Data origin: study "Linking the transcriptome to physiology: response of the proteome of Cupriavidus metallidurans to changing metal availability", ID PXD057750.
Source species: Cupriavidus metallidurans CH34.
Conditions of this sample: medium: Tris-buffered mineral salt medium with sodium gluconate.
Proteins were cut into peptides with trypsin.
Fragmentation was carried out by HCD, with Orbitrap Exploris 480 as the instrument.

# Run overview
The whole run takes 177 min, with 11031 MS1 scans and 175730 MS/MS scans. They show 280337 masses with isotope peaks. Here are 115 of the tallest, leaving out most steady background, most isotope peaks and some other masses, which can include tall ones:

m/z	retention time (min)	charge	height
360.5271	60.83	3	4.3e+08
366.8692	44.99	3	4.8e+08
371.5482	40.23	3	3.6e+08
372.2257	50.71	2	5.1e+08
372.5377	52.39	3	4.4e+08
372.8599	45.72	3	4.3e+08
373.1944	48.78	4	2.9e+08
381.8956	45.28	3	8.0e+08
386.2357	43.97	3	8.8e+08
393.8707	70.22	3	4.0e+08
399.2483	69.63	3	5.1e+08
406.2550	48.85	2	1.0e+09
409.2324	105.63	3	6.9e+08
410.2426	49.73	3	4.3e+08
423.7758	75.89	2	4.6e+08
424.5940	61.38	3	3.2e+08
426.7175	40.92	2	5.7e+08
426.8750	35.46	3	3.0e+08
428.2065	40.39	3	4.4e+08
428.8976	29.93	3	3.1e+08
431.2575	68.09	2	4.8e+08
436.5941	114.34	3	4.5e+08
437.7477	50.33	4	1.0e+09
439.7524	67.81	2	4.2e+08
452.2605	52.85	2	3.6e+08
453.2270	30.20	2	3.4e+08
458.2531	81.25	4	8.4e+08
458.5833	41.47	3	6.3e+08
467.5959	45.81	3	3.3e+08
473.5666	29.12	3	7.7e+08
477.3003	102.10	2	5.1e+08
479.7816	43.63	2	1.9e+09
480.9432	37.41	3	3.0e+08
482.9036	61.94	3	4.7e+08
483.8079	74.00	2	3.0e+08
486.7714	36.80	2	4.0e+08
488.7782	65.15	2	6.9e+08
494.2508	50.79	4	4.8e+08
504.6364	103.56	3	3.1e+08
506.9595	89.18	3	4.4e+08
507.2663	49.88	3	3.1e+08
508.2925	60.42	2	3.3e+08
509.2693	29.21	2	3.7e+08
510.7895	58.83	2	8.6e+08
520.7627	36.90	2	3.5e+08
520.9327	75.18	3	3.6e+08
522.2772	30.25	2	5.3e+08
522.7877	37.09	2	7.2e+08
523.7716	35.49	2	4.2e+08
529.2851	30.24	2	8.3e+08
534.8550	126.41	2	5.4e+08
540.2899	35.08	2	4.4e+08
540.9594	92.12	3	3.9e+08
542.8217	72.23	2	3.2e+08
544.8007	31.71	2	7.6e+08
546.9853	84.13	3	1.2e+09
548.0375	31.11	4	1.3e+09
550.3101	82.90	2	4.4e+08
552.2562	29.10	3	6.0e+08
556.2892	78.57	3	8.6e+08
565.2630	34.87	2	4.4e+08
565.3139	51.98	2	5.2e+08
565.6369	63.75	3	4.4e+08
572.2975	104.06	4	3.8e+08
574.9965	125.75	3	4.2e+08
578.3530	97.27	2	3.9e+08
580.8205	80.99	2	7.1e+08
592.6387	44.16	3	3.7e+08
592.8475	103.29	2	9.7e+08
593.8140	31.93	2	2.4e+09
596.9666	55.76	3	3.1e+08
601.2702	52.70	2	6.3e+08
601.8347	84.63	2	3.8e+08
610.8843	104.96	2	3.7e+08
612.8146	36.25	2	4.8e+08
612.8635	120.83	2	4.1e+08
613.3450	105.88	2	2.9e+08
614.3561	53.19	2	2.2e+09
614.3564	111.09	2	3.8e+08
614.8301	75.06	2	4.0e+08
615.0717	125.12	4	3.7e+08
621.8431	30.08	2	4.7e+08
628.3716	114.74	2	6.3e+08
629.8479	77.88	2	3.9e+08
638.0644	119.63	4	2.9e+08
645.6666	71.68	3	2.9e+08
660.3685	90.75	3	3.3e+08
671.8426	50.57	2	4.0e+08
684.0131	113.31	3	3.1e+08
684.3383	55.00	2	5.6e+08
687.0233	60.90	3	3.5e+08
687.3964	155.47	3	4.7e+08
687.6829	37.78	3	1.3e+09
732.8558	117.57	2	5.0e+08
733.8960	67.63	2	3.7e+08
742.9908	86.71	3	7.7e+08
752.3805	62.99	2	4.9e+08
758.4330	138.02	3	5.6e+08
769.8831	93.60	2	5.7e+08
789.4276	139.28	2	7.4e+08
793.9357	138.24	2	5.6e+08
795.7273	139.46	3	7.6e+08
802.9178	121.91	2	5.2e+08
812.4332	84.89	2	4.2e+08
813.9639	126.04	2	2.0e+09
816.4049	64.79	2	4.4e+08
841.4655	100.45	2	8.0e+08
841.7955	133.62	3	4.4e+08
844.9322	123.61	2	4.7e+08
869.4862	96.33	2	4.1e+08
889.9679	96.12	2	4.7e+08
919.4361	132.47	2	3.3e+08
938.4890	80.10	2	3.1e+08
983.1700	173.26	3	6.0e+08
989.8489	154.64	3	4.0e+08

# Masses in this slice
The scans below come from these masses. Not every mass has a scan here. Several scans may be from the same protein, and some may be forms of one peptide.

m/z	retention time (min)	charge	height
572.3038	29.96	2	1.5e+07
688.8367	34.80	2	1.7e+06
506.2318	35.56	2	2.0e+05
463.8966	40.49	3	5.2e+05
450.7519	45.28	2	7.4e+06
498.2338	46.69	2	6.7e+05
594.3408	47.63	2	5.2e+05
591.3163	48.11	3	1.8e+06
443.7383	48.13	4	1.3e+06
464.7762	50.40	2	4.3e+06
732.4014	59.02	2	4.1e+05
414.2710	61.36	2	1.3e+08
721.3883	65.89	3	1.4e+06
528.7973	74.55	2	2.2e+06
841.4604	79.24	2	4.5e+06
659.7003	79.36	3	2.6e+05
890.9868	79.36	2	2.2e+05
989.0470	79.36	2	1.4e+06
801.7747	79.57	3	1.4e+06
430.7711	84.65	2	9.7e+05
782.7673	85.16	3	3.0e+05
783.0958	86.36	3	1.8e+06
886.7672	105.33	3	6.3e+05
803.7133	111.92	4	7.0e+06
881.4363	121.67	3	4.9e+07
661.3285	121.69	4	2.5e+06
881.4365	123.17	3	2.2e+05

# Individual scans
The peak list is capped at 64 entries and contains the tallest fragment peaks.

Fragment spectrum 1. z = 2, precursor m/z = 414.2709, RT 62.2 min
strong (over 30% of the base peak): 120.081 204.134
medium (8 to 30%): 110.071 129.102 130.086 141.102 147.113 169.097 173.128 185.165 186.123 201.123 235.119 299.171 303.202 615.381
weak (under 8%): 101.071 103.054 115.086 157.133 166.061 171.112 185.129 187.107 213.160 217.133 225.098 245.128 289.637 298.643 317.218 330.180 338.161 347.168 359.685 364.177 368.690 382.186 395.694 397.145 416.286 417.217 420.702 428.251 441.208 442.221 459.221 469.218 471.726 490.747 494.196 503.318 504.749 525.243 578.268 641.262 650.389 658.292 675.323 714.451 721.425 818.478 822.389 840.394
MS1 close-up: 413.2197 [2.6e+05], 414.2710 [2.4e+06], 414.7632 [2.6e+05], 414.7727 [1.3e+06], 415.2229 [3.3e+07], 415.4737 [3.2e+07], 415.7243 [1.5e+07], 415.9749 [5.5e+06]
Best hit: IVGLQLGK - confident, 99%
Protein: Extra-cytoplasmic Solute Receptor (bug, Q1LH33)
Fragment annotation:
147.113  y1
204.134  y2
317.218  y3
615.381  y6
714.451  y7
213.160  b2
129.102  y1-H2O
130.086  y1-NH3
186.123  y2-H2O
187.107  y2-NH3
428.251  y4-NH3
185.165  a2
299.171  int(GLQ)
101.071  imm. Q
Likely also present: FPHSGDKAPAFSLVGK/4 at m/z 415.22, with b2 245.128, y3 303.202, b3 382.186, y4 416.286, b4 469.218, y5 503.318, b6 641.262, y6 650.389, y7 721.425, y8 818.478, b8 840.394

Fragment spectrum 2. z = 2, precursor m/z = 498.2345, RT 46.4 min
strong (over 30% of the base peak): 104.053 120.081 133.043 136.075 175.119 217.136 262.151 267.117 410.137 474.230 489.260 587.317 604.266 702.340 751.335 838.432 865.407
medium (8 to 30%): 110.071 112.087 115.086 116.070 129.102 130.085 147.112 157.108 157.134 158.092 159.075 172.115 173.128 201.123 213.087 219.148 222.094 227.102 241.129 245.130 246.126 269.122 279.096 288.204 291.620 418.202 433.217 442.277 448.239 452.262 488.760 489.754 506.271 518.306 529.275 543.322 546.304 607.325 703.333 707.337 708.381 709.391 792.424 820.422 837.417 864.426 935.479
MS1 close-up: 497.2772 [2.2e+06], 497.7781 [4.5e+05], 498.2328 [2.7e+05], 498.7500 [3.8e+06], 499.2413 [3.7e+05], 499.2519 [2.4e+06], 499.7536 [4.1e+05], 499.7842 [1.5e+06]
Best hit: MLFGEGGER - probable, 85%; something else - unlikely, 15%
Protein: Short-chain dehydrogenase/reductase (Rmet_3982, Q1LG76)
Fragment annotation:
175.119  y1
418.202  y4
604.266  y6
751.335  y7
864.426  y8
245.130  b2
157.108  y1-H2O
158.092  y1-NH3
217.136  a2
104.053  imm. M
112.087  imm. R-NH3
120.081  imm. F

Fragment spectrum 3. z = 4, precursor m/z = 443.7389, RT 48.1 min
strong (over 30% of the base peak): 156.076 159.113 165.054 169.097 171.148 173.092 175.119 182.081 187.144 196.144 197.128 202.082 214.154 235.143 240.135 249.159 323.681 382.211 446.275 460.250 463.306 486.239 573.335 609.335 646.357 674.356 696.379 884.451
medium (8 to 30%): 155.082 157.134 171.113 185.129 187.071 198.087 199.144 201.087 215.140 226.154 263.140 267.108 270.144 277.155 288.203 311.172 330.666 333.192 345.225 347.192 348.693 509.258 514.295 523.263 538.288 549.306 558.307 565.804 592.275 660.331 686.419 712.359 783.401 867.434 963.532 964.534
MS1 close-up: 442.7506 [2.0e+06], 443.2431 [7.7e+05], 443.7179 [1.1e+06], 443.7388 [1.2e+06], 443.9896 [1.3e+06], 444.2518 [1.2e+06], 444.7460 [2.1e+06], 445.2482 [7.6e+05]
Best hit: KGFLQAGSVTAEHVAEK - probable, 90%
Protein: Short-chain dehydrogenase/reductase (Rmet_3982, Q1LG76)
Fragment annotation:
347.192  y3
712.359  y6
783.401  y7
884.451  y8
333.192  b3
446.275  b4
169.097  b2-NH3

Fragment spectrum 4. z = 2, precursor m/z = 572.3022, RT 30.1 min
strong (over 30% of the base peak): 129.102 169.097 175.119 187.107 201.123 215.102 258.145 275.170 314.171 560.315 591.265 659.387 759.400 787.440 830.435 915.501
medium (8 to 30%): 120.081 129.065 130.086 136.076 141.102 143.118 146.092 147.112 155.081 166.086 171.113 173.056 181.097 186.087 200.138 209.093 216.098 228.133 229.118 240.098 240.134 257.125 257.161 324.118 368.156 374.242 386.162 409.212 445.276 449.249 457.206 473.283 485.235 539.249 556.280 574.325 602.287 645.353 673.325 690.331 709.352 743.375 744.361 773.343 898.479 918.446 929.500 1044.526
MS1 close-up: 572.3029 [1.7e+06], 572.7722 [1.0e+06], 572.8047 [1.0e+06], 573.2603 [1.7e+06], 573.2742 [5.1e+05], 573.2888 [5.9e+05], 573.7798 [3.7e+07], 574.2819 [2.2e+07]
Best hit: VDVANAEAVQK - confident, 99%
Protein: Short-chain dehydrogenase/reductase (Rmet_3982, Q1LG76)
Fragment annotation:
147.112  y1
275.170  y2
374.242  y3
445.276  y4
574.325  y5
645.353  y6
759.400  y7
830.435  y8
929.500  y9
1044.526  y10
215.102  b2
314.171  b3
129.102  y1-H2O
130.086  y1-NH3
257.161  y2-H2O
258.145  y2-NH3
187.107  a2
257.125  int(ANA)

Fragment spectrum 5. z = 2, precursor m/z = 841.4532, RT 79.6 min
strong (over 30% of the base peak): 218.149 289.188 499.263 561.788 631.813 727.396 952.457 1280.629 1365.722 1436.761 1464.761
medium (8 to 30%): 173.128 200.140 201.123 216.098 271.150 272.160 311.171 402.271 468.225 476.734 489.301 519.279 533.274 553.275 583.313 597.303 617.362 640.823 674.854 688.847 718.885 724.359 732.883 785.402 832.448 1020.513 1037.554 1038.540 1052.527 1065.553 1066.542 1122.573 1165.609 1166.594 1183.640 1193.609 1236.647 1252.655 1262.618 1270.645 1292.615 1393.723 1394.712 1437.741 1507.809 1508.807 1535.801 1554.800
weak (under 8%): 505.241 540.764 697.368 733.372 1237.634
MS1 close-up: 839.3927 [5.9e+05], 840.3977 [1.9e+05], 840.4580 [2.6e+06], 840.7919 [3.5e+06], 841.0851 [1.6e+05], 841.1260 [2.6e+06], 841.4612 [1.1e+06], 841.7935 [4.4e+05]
Best hit: IDNRPGAGGNIGASLAAK - confident, 99%
Protein: Extra-cytoplasmic Solute Receptor (bug, Q1LH33)
Fragment annotation:
218.149  y2
289.188  y3
402.271  y4
489.301  y5
617.362  y7
1183.640  y14
727.396  y16^2
499.263  b4
952.457  b10
476.734  b10^2
1065.553  b11
533.274  b11^2
1122.573  b12
561.788  b12^2
1193.609  b13
597.303  b13^2
1280.629  b14
640.823  b14^2
1393.723  b15
697.368  b15^2
1464.761  b16
732.883  b16^2
1535.801  b17
200.140  y2-H2O
272.160  y3-NH3
583.313  y14-H2O^2
1436.761  y16-NH3
718.885  y16-NH3^2
468.225  b10-NH3^2
553.275  b12-NH3^2
1262.618  b14-H2O
631.813  b14-H2O^2
688.847  b15-NH3^2
724.359  b16-NH3^2
201.123  a2
1037.554  a11
1165.609  a13
1365.722  a15
832.448  precursor-H2O^2
216.098  int(GAS)
271.150  int(NR)

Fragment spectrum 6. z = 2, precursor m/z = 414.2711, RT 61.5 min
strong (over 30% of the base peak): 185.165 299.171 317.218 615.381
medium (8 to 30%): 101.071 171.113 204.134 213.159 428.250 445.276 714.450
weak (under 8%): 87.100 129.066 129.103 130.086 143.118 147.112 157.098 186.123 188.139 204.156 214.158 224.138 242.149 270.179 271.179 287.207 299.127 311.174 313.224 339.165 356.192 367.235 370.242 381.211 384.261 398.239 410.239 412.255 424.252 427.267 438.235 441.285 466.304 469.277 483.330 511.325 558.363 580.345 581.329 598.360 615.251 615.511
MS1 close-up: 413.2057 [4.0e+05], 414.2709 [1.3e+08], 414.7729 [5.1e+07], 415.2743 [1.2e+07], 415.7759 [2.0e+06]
Same precursor as scan 1. The peaks in common include scan 1's b2, y1, y2, y3, y6 and y7.
Best hit: IVGLQLGK - confident, 99%
Protein: Extra-cytoplasmic Solute Receptor (bug, Q1LH33)
Fragment annotation:
147.112  y1
204.134  y2
317.218  y3
445.276  y4
558.363  y5
615.381  y6
714.450  y7
213.159  b2
270.179  b3
511.325  b5
129.103  y1-H2O
130.086  y1-NH3
186.123  y2-H2O
427.267  y4-H2O
428.250  y4-NH3
598.360  y6-NH3
185.165  a2
483.330  a5
143.118  int(GL-CO)
157.098  int(VG)
171.113  int(GL)
242.149  int(LQ)
299.171  int(GLQ)
398.239  int(VGLQ)
412.255  int(GLQL)
101.071  imm. Q

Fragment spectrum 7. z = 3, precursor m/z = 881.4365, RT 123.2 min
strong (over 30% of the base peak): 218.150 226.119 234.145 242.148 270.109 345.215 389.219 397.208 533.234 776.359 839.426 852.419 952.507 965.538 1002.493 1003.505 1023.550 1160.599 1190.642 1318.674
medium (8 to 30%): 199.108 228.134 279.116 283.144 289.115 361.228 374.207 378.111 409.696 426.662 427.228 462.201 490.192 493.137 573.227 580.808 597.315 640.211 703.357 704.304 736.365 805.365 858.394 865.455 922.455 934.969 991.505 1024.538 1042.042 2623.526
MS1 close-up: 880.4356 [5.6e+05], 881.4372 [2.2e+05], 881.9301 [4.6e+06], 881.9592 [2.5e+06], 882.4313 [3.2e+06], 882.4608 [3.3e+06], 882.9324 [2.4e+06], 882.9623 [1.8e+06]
Best hit: APGDGYTLFMGTIGTHAINQSLYSK - probable, 90%
Protein: Extra-cytoplasmic Solute Receptor (bug, Q1LH33)
Fragment annotation:
234.145  y2
397.208  y3
199.108  y3^2
839.426  y7
952.507  y8
1023.550  y9
1160.599  y10
580.808  y10^2
1318.674  y12
226.119  b3
852.419  y16-NH3^2
270.109  int(PGD)
427.228  int(AINQ)
490.192  int(PGDGY)

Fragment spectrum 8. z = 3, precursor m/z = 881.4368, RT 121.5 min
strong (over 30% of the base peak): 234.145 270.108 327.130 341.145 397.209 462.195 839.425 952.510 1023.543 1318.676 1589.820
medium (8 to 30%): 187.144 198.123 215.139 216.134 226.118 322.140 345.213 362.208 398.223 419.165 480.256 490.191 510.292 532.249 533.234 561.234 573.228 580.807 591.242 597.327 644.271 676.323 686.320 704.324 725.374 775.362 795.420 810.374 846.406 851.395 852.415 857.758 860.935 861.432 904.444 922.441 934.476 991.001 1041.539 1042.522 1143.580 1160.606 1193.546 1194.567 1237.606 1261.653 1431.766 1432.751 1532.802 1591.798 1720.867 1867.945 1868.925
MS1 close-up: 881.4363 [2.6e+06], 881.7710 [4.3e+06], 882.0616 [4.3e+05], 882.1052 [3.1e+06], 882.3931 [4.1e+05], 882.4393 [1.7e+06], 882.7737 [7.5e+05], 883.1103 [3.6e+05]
The same precursor as scan 7, but 2 min earlier. The peaks in common include that scan's y2, y3, y7, y8, y9, y10, y10^2 and y12.
Best hit: APGDGYTLFMGTIGTHAINQSLYSK - confident, 99%
Protein: Extra-cytoplasmic Solute Receptor (bug, Q1LH33)
Fragment annotation:
234.145  y2
397.209  y3
510.292  y4
597.327  y5
725.374  y6
839.425  y7
952.510  y8
1023.543  y9
1160.606  y10
580.807  y10^2
1261.653  y11
1318.676  y12
1431.766  y13
1532.802  y14
1589.820  y15
795.420  y15^2
1720.867  y16
860.935  y16^2
1867.945  y17
934.476  y17^2
991.001  y18^2
1041.539  y19^2
1237.606  y23^2
857.758  y24^3
226.118  b3
341.145  b4
561.234  b6
775.362  b8
922.441  b9
810.374  b16^2
216.134  y2-H2O
1143.580  y10-NH3
852.415  y16-NH3^2
644.271  b7-H2O
1193.546  b12-H2O
198.123  a3
533.234  a6
187.144  int(TL-CO)
215.139  int(TL)
270.108  int(PGD)
322.140  int(GYT)
327.130  int(PGDG)
362.208  int(TLF)
490.191  int(PGDGY)
591.242  int(PGDGYT)
861.432  y16^2 13C

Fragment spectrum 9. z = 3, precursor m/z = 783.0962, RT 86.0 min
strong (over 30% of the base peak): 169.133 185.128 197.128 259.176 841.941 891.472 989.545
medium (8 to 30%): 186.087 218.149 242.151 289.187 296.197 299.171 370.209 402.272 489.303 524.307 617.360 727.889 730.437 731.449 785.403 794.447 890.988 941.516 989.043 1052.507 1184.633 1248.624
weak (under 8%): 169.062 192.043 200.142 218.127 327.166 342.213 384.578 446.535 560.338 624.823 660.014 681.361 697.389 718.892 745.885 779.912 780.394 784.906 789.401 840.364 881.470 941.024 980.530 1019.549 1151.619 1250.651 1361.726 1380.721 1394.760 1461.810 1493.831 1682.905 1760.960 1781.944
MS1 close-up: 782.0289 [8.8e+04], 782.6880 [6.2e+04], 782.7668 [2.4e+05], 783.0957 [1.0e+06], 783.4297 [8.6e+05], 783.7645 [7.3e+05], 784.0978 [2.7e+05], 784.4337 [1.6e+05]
Compared with scan 5, this peptide measures about 665.37 Da heavier. Shared peaks include that scan's y2, y3, y4, y5 and y7.
Best hit: ALGQPVVIDNRPGAGGN[+0.9840]IGASLAAK - probable, 90%; ALGQPVVIDN[+0.9840]RPGAGGNIGASLAAK - unlikely, 5%
The site of the modification is ambiguous.
Protein: Extra-cytoplasmic Solute Receptor (bug, Q1LH33)
Fragment annotation (top candidate):
218.149  y2
289.187  y3
402.272  y4
489.303  y5
560.338  y6
617.360  y7
730.437  y8
1184.633  y14
727.889  y16^2
785.403  y17^2
1682.905  y18
841.941  y18^2
1781.944  y19
891.472  y19^2
941.024  y20^2
989.545  y21^2
185.128  b2
242.151  b3
370.209  b4
941.516  y11-H2O
718.892  y16-H2O^2
980.530  y21-H2O^2
342.213  a4
169.133  int(PV-CO)
186.087  int(GQ)
197.128  int(PV)
296.197  int(PVV)
299.171  int(LGQ)
524.307  int(PVVID)

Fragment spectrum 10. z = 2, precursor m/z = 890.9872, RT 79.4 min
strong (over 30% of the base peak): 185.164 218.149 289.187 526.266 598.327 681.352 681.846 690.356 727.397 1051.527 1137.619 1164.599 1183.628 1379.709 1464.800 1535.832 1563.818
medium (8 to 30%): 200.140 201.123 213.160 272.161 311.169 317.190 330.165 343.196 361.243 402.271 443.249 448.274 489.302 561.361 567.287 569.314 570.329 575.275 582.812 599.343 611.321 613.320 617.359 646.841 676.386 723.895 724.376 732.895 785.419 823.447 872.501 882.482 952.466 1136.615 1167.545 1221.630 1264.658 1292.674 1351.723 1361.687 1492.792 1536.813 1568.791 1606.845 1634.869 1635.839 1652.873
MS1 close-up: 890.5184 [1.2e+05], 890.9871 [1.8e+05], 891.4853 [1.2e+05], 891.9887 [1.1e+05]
Relative to scan 5, the neutral mass is about 99.07 Da heavier. Recurring here: that scan's y2, y3, y4, y5, y7, y14 and y16^2. Shifted by that mass, divided by the ion's charge: that scan's b4 to 598.327 (b5 here), b10 to 1051.527 (b11 here), b10^2 to 526.266 (b11^2 here), b11 to 1164.599 (b12 here), b11^2 to 582.812 (b12^2 here).
Best hit: VIDNRPGAGGNIGASLAAK - confident, 99%
Protein: Extra-cytoplasmic Solute Receptor (bug, Q1LH33)
Fragment annotation:
218.149  y2
289.187  y3
402.271  y4
489.302  y5
617.359  y7
1183.628  y14
727.397  y16^2
1568.791  y17
213.160  b2
598.327  b5
823.447  b8
1051.527  b11
526.266  b11^2
1164.599  b12
582.812  b12^2
1221.630  b13
611.321  b13^2
1292.674  b14
646.841  b14^2
1379.709  b15
690.356  b15^2
1492.792  b16
1563.818  b17
1634.869  b18
200.140  y2-H2O
201.123  y2-NH3
272.161  y3-NH3
599.343  y7-H2O
1361.687  b15-H2O
681.352  b15-H2O^2
681.846  b15-NH3^2
185.164  a2
1136.615  a12
1464.800  a16
1535.832  a17
882.482  precursor-NH3^2
343.196  int(ASLA)
1137.619  a12 13C

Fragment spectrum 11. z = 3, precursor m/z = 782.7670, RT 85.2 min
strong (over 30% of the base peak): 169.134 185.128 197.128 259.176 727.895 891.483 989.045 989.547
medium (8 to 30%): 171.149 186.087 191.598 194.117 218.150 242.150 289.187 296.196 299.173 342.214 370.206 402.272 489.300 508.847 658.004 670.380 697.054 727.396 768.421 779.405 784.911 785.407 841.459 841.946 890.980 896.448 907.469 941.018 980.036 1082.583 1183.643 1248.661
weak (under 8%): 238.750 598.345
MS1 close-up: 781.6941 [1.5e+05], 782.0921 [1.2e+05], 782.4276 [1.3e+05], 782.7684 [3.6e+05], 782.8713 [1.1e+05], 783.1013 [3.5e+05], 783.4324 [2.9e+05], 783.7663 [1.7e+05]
Relative to scan 9, the neutral mass is about 0.99 Da lighter. Recurring here: that scan's b2, b3, b4, y2, y3, y4 and y5. Shifted by that mass, divided by the ion's charge: that scan's y14 to 1183.643, y16^2 to 727.396, y17^2 to 784.911, y18^2 to 841.459, y19^2 to 890.980.
Best hit: ALGQPVVIDNRPGAGGNIGASLAAK - confident, 99%
Protein: Extra-cytoplasmic Solute Receptor (bug, Q1LH33)
Fragment annotation:
218.150  y2
289.187  y3
402.272  y4
489.300  y5
1183.643  y14
670.380  y15^2
727.396  y16^2
784.911  y17^2
841.459  y18^2
890.980  y19^2
989.045  y21^2
185.128  b2
242.150  b3
370.206  b4
980.036  y21-H2O^2
989.547  b10-H2O
342.214  a4
169.134  int(PV-CO)
186.087  int(GQ)
197.128  int(PV)
296.196  int(PVV)
299.173  int(LGQ)
727.895  y16^2 13C

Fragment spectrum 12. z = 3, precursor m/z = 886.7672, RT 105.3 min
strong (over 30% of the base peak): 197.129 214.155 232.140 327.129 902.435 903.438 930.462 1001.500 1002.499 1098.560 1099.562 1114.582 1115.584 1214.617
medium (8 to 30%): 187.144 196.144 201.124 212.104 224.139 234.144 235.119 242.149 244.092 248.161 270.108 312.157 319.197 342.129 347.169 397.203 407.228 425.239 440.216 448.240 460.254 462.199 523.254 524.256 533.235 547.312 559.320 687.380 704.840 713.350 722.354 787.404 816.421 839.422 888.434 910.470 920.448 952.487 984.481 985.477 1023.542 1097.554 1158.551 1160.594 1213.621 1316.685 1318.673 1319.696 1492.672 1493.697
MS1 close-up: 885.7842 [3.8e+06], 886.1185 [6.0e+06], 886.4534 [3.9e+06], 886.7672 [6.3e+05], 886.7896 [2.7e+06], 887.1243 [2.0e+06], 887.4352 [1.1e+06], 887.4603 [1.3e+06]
Against scan 8, the neutral mass is about 15.99 Da heavier. Recurring here: that scan's y2, y3, y7, y9, y10 and y12.
Best hit: APGDGYTLFM[+15.9949]GTIGTHAINQSLYSK - probable, 90%
Protein: Extra-cytoplasmic Solute Receptor (bug, Q1LH33)
Fragment annotation:
234.144  y2
397.203  y3
839.422  y7
1023.542  y9
1160.594  y10
1318.673  y12
Likely also present: KTGTVNWDPVDQTVLANEQVIDGR/3 at m/z 885.78, with y2 232.140, y3 347.169, y5 559.320, y6 687.380, b7 787.404, y7 816.421, b8 902.435, y8 930.462, y9 1001.500, b10 1098.560, y10 1114.582

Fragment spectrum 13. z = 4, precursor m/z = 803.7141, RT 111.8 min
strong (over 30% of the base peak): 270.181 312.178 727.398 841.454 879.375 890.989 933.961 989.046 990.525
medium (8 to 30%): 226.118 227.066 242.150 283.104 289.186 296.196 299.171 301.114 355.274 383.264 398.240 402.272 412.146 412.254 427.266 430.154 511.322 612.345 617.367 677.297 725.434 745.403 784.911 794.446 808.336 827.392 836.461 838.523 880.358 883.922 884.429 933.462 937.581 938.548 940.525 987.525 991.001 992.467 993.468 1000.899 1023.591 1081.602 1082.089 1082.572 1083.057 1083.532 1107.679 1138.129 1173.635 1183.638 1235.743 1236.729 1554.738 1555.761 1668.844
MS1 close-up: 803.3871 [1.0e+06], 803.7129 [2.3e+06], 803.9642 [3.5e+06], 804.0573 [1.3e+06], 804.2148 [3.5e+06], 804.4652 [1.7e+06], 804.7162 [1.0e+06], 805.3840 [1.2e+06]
Compared with scan 11, this peptide measures about 865.55 Da heavier. Shared peaks include scan 11's y3, y4, y14, y16^2, y17^2, y18^2, y19^2 and y21^2. Shifted by that mass: that scan's b3 to 1107.679 (b11 here), b4 to 1235.743 (b12 here).
Best hit: IVGLQLGK[+57.0215]ALGQPVVIDNRPGAGGNIGASLAAK - likely, 70%; something else - unlikely, 30%
Protein: Extra-cytoplasmic Solute Receptor (bug, Q1LH33), if the peptide is right
Fragment annotation:
289.186  y3
402.272  y4
617.367  y7
1183.638  y14
727.398  y16^2
784.911  y17^2
841.454  y18^2
890.989  y19^2
940.525  y20^2
989.046  y21^2
1081.602  y23^2
1138.129  y24^2
1173.635  y25^2
270.181  b3
383.264  b4
511.322  b5
937.581  b9
1107.679  b11
1235.743  b12
226.118  int(PGA)
242.150  int(ALG)
296.196  int(PVV)
299.171  int(GLQ)
398.240  int(VGLQ)
412.254  int(GLQL)
427.266  int(LGK[+57.0215]A)

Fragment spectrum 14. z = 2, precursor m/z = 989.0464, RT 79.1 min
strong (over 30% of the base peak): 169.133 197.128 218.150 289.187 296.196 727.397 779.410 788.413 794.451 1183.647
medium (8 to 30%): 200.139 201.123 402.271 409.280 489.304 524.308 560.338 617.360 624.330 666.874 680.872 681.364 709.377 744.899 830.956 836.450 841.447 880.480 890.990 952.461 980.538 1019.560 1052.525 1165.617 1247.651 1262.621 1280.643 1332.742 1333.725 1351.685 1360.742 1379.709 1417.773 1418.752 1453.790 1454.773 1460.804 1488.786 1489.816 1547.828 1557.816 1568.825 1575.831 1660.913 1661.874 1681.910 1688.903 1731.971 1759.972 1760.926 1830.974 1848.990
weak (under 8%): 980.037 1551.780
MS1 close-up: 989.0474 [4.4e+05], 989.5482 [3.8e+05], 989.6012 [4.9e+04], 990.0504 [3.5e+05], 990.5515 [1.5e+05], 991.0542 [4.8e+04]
Against scan 10, the neutral mass is about 196.12 Da heavier. The two peak together, so the shorter may have broken off the longer in the ion source. The peaks in common include that scan's y2, y3, y4, y5, y7, y14, y16^2 and y17. Shifted by that mass, divided by the ion's charge: that scan's b2 to 409.280 (b4 here), b5 to 794.451 (b7 here), b8 to 1019.560 (b10 here), b11 to 1247.651 (b13 here), b11^2 to 624.330 (b13^2 here).
Best hit: PVVIDNRPGAGGNIGASLAAK - confident, 99%
Protein: Extra-cytoplasmic Solute Receptor (bug, Q1LH33)
Fragment annotation:
218.150  y2
289.187  y3
402.271  y4
489.304  y5
560.338  y6
617.360  y7
1183.647  y14
1453.790  y16
727.397  y16^2
1568.825  y17
1681.910  y18
841.447  y18^2
890.990  y19^2
197.128  b2
296.196  b3
409.280  b4
524.308  b5
794.451  b7
1019.560  b10
1247.651  b13
624.330  b13^2
1360.742  b14
680.872  b14^2
1417.773  b15
709.377  b15^2
1488.786  b16
744.899  b16^2
1575.831  b17
788.413  b17^2
1688.903  b18
1759.972  b19
880.480  b19^2
1830.974  b20
200.139  y2-H2O
201.123  y2-NH3
1165.617  y14-H2O
1551.780  y17-NH3
1557.816  b17-H2O
779.410  b17-H2O^2
836.450  b18-NH3^2
169.133  a2
1332.742  a14
1460.804  a16
1547.828  a17
1660.913  a18
980.037  precursor-H2O^2
980.538  precursor-NH3^2

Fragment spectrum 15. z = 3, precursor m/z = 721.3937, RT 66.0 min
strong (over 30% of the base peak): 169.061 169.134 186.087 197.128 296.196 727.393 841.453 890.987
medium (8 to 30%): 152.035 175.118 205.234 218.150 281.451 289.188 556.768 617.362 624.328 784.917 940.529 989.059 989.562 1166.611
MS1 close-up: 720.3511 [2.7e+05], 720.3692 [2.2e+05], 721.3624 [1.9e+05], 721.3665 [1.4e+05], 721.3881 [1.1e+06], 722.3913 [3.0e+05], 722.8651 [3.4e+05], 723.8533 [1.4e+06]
Relative to scan 11, the neutral mass is about 184.12 Da lighter. Recurring here: scan 11's y2, y3, y16^2, y17^2, y18^2 and y19^2. Moved by the same mass: that scan's b4 to 186.087 (b2 here).
Best hit: GQPVVIDNRPGAGGNIGASLAAK - probable, 90%
Protein: Extra-cytoplasmic Solute Receptor (bug, Q1LH33)
Fragment annotation:
218.150  y2
289.188  y3
617.362  y7
727.393  y16^2
784.917  y17^2
841.453  y18^2
890.987  y19^2
940.529  y20^2
186.087  b2
1166.611  y14-NH3
169.061  b2-NH3
169.134  int(PV-CO)
197.128  int(PV)
296.196  int(PVV)

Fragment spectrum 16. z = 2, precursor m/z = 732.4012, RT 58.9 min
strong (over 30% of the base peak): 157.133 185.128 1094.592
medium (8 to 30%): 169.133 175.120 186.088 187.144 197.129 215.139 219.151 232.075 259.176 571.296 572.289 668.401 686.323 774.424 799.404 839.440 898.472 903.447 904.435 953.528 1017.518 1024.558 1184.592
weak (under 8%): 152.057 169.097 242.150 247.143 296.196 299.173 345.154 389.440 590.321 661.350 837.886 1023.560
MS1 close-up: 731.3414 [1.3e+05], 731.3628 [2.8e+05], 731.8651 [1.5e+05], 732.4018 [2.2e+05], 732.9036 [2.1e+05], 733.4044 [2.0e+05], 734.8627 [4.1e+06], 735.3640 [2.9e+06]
Relative to scan 9, this peptide measures about 883.48 Da lighter. The peaks in common include that scan's b2 and b3. Moved by the same mass: scan 9's y19 to 898.472 (y9 here).
Best hit: ALGQPVVIDNRPGAG - confident, 98%
Protein: Extra-cytoplasmic Solute Receptor (bug, Q1LH33)
Fragment annotation:
571.296  y6
686.323  y7
799.404  y8
898.472  y9
1094.592  y11
185.128  b2
242.150  b3
186.088  y3-H2O
157.133  a2
169.133  int(PV-CO)
197.129  int(PV)
296.196  int(PVV)
299.173  int(LGQ)

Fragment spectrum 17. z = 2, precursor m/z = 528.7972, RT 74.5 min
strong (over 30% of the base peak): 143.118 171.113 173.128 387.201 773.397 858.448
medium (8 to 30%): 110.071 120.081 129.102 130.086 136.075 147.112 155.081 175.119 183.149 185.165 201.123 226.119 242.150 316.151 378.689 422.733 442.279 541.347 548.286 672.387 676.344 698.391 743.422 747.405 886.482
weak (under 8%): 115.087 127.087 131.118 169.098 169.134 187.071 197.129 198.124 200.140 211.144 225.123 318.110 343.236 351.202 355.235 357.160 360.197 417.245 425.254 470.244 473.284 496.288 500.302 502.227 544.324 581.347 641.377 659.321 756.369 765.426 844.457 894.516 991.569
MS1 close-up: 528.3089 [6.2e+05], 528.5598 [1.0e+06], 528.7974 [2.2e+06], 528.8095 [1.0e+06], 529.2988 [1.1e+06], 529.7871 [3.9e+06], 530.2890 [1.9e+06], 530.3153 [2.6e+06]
Best hit: AVLPQMLER - confident, 99%
Protein: Short-chain dehydrogenase/reductase (Rmet_3982, Q1LG76)
Fragment annotation:
175.119  y1
417.245  y3
548.286  y4
676.344  y5
773.397  y6
387.201  y6^2
886.482  y7
171.113  b2
659.321  y5-NH3
756.369  y6-NH3
378.689  y6-NH3^2
143.118  a2
183.149  int(LP-CO)
198.124  int(PQ-CO)
211.144  int(LP)
226.119  int(PQ)
357.160  int(PQM)
470.244  int(LPQM)
Likely also present: SIDAMVPIGR/2 at m/z 529.79, with b2 201.123, b3 316.151, y4 442.279, y5 541.347, y6 672.387, y7 743.422, y8 858.448

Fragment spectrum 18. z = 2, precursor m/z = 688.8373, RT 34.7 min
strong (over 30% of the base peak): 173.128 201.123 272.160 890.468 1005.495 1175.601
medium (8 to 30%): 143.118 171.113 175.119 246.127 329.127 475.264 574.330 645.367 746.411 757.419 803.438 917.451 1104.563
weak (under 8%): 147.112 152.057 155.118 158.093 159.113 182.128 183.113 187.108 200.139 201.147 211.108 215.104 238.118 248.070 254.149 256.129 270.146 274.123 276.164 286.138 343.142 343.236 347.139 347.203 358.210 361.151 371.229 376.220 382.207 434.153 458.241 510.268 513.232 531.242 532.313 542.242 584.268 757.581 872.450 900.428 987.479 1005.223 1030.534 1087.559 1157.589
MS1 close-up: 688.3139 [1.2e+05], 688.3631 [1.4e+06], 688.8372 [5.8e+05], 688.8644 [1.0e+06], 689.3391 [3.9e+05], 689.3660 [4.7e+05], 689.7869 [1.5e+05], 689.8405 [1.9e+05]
Best hit: VSC[+57.0215]IC[+57.0215]PQGVQTK - probable, 90%
Protein: Short-chain dehydrogenase/reductase (Rmet_3982, Q1LG76)
Fragment annotation:
147.112  y1
376.220  y3
532.313  y5
757.419  y7
917.451  y8
1030.534  y9
187.108  b2
347.139  b3
358.210  y3-H2O
900.428  y8-NH3
329.127  b3-H2O
159.113  a2
Likely also present: TVAVDSGTAVQATR/2 at m/z 688.36, with y1 175.119, b2 201.123, b3 272.160, y2 276.164, y3 347.203, b4 371.229, y4 475.264, y5 574.330, y6 645.367, y7 746.411, y8 803.438, y9 890.468, y10 1005.495, y11 1104.563, y12 1175.601

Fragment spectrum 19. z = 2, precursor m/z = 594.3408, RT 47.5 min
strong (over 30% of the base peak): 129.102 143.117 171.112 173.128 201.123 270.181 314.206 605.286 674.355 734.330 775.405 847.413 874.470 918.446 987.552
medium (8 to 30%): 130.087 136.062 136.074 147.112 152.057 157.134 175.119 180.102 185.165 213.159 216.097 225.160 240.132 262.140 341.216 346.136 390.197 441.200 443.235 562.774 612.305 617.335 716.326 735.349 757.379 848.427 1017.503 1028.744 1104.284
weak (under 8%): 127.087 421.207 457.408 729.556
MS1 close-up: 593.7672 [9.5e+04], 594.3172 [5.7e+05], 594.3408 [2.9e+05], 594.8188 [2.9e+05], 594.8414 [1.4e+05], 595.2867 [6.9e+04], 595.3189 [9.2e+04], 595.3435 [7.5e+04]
Best hit: TVIVTGGGTGIGR - confident, 99%
Protein: Short-chain dehydrogenase/reductase (Rmet_3982, Q1LG76)
Fragment annotation:
175.119  y1
617.335  y7
674.355  y8
775.405  y9
874.470  y10
987.552  y11
201.123  b2
314.206  b3
173.128  a2
216.097  int(TGG)

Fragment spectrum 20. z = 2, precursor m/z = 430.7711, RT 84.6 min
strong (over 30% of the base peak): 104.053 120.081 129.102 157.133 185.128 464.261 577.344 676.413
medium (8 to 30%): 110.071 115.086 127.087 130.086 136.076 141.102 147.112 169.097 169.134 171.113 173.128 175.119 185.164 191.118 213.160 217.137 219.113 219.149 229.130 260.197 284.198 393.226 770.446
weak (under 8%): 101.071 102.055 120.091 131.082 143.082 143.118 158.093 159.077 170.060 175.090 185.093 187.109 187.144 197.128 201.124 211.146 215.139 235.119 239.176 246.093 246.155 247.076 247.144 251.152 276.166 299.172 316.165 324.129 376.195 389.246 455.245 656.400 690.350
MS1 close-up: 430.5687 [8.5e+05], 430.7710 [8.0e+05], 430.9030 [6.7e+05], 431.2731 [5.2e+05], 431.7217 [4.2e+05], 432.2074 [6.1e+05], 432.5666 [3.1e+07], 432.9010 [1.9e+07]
Best hit: ALVLAFAR - confident, 99%
Protein: Short-chain dehydrogenase/reductase (Rmet_3982, Q1LG76)
Fragment annotation:
175.119  y1
246.155  y2
393.226  y3
464.261  y4
577.344  y5
676.413  y6
185.128  b2
284.198  b3
158.093  y1-NH3
229.130  y2-NH3
376.195  y3-NH3
157.133  a2
185.164  int(LV-CO)
191.118  int(AF-CO)
213.160  int(LV)
219.113  int(AF)
120.081  imm. F

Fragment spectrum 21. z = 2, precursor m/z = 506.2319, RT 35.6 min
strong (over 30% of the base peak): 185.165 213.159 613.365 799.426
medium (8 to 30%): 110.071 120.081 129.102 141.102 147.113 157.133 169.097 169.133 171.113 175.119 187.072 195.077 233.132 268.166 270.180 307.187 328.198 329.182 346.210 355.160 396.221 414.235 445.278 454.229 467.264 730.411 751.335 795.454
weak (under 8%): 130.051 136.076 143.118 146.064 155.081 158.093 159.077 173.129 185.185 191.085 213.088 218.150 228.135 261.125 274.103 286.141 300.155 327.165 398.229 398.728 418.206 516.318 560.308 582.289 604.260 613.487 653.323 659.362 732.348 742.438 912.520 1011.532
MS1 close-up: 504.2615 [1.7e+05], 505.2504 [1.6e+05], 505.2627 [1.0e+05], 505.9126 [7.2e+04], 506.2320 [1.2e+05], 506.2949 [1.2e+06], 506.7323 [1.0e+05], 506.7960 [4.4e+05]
Against scan 2, this peptide measures about 15.99 Da heavier. Shared peaks include scan 2's y1, y4, y6 and y7. Shifted by that mass: scan 2's b2 to 261.125.
Best hit: M[+15.9949]LFGEGGER - likely, 65%; something else - unlikely, 35%
Protein: Short-chain dehydrogenase/reductase (Rmet_3982, Q1LG76), if the peptide is right
Fragment annotation:
175.119  y1
418.206  y4
604.260  y6
751.335  y7
261.125  b2
158.093  y1-NH3
233.132  a2
120.081  imm. F

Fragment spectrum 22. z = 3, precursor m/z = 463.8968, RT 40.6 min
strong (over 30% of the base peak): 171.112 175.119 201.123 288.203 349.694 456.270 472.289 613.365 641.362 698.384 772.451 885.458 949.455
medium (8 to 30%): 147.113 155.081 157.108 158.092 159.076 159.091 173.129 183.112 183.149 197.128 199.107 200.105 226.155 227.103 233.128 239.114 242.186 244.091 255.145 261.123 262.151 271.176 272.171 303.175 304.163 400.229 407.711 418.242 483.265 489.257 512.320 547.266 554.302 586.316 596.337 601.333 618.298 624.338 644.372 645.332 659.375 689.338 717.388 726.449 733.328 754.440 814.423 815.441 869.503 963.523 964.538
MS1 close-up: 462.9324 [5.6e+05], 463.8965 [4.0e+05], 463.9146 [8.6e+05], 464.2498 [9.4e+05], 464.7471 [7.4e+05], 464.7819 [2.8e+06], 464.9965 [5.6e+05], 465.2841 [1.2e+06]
Best hit: KGLDATADEWQR - confident, 99%
Protein: Short-chain dehydrogenase/reductase (Rmet_3982, Q1LG76)
Fragment annotation:
175.119  y1
303.175  y2
489.257  y3
618.298  y4
733.328  y5
586.316  b6
157.108  y1-H2O
158.092  y1-NH3
199.107  b4-NH3^2
159.091  imm. W
Likely also present: RLLEELR/2 at m/z 464.78, with y2 288.203, b4 512.320, b5 641.362, y5 659.375, b6 754.440, y6 772.451

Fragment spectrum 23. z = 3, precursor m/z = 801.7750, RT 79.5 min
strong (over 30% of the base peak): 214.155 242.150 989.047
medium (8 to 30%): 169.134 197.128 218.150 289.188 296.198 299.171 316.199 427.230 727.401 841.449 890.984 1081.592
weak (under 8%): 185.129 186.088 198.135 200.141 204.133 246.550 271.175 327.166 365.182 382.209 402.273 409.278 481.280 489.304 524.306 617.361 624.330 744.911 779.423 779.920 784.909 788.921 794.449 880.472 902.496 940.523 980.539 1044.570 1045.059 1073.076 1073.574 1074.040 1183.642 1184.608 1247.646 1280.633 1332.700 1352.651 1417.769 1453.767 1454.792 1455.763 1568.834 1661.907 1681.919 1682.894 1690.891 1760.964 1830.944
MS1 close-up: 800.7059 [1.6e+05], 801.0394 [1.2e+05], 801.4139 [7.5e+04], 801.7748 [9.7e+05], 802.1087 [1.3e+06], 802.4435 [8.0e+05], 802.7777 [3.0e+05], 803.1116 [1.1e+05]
Compared with scan 11, the neutral mass is about 57.02 Da heavier. Recurring here: that scan's y4, y5, y14, y16^2, y17^2, y18^2, y19^2 and y21^2. Shifted by that mass: scan 11's b2 to 242.150, b3 to 299.171, b4 to 427.230.
Best hit: [+57.0215]-ALGQPVVIDNRPGAGGNIGASLAAK - possible, 60%; something else - possible, 40%
Protein: Extra-cytoplasmic Solute Receptor (bug, Q1LH33), if the peptide is right
Fragment annotation:
218.150  y2
289.188  y3
402.273  y4
489.304  y5
617.361  y7
1183.642  y14
1453.767  y16
727.401  y16^2
1568.834  y17
784.909  y17^2
1681.919  y18
841.449  y18^2
890.984  y19^2
940.523  y20^2
989.047  y21^2
1081.592  y23^2
242.150  b2
299.171  b3
427.230  b4
200.141  y2-H2O
980.539  y21-NH3^2
1044.570  y22-NH3^2
1073.076  y23-NH3^2
214.155  a2
271.175  a3
169.134  int(PV-CO)
185.129  int(LA)
186.088  int(GQ)
197.128  int(PV)
296.198  int(PVV)
382.209  int(GQPV)
409.278  int(PVVI)
524.306  int(PVVID)
1073.574  y23-NH3^2 13C

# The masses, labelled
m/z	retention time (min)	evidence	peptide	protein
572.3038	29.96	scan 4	VDVANAEAVQK	Short-chain dehydrogenase/reductase (Q1LG76)
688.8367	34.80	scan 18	VSC[+57.0215]IC[+57.0215]PQGVQTK	Short-chain dehydrogenase/reductase (Q1LG76)
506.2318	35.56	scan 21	M[+15.9949]LFGEGGER (uncertain)	Short-chain dehydrogenase/reductase (Q1LG76), if the peptide is right
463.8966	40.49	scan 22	KGLDATADEWQR	Short-chain dehydrogenase/reductase (Q1LG76)
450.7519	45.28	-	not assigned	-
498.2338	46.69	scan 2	MLFGEGGER	Short-chain dehydrogenase/reductase (Q1LG76)
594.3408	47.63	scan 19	TVIVTGGGTGIGR	Short-chain dehydrogenase/reductase (Q1LG76)
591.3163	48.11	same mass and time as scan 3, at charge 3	KGFLQAGSVTAEHVAEK	Short-chain dehydrogenase/reductase (Q1LG76)
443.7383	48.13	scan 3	KGFLQAGSVTAEHVAEK	Short-chain dehydrogenase/reductase (Q1LG76)
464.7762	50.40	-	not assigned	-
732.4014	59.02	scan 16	ALGQPVVIDNRPGAG	bug
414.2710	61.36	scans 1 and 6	IVGLQLGK	bug
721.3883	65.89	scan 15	GQPVVIDNRPGAGGNIGASLAAK	bug
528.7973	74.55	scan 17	AVLPQMLER	Short-chain dehydrogenase/reductase (Q1LG76)
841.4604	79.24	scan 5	IDNRPGAGGNIGASLAAK	bug
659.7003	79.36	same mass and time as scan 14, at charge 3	PVVIDNRPGAGGNIGASLAAK	bug
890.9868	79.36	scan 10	VIDNRPGAGGNIGASLAAK	bug
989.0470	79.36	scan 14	PVVIDNRPGAGGNIGASLAAK	bug
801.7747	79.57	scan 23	[+57.0215]-ALGQPVVIDNRPGAGGNIGASLAAK (uncertain)	bug, if the peptide is right
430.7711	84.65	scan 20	ALVLAFAR	Short-chain dehydrogenase/reductase (Q1LG76)
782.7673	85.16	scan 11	ALGQPVVIDNRPGAGGNIGASLAAK	bug
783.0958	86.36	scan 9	ALGQPVVIDNRPGAGGN[+0.9840]IGASLAAK (site uncertain)	bug
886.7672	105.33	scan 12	APGDGYTLFM[+15.9949]GTIGTHAINQSLYSK	bug
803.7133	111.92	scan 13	IVGLQLGK[+57.0215]ALGQPVVIDNRPGAGGNIGASLAAK (uncertain)	bug, if the peptide is right
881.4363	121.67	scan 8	APGDGYTLFMGTIGTHAINQSLYSK	bug
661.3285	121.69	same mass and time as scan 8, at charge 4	APGDGYTLFMGTIGTHAINQSLYSK	bug
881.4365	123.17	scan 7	APGDGYTLFMGTIGTHAINQSLYSK	bug

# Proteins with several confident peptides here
- Scans 1, 5, 6, 7, 8, 9, 10, 11, 12, 14, 15 and 16: 8 peptides of Extra-cytoplasmic Solute Receptor (bug, Q1LH33). These scans cover residues 60-117 of its 334 residues. Scans 13 and 23 may belong here too.
- Scans 2, 3, 4, 17, 18, 19, 20 and 22: 8 peptides of Short-chain dehydrogenase/reductase (Rmet_3982, Q1LG76). These scans cover residues 7-27, 64-74, 99-110, 125-133 and 181-218 of its 270 residues. Scan 21 may belong here too.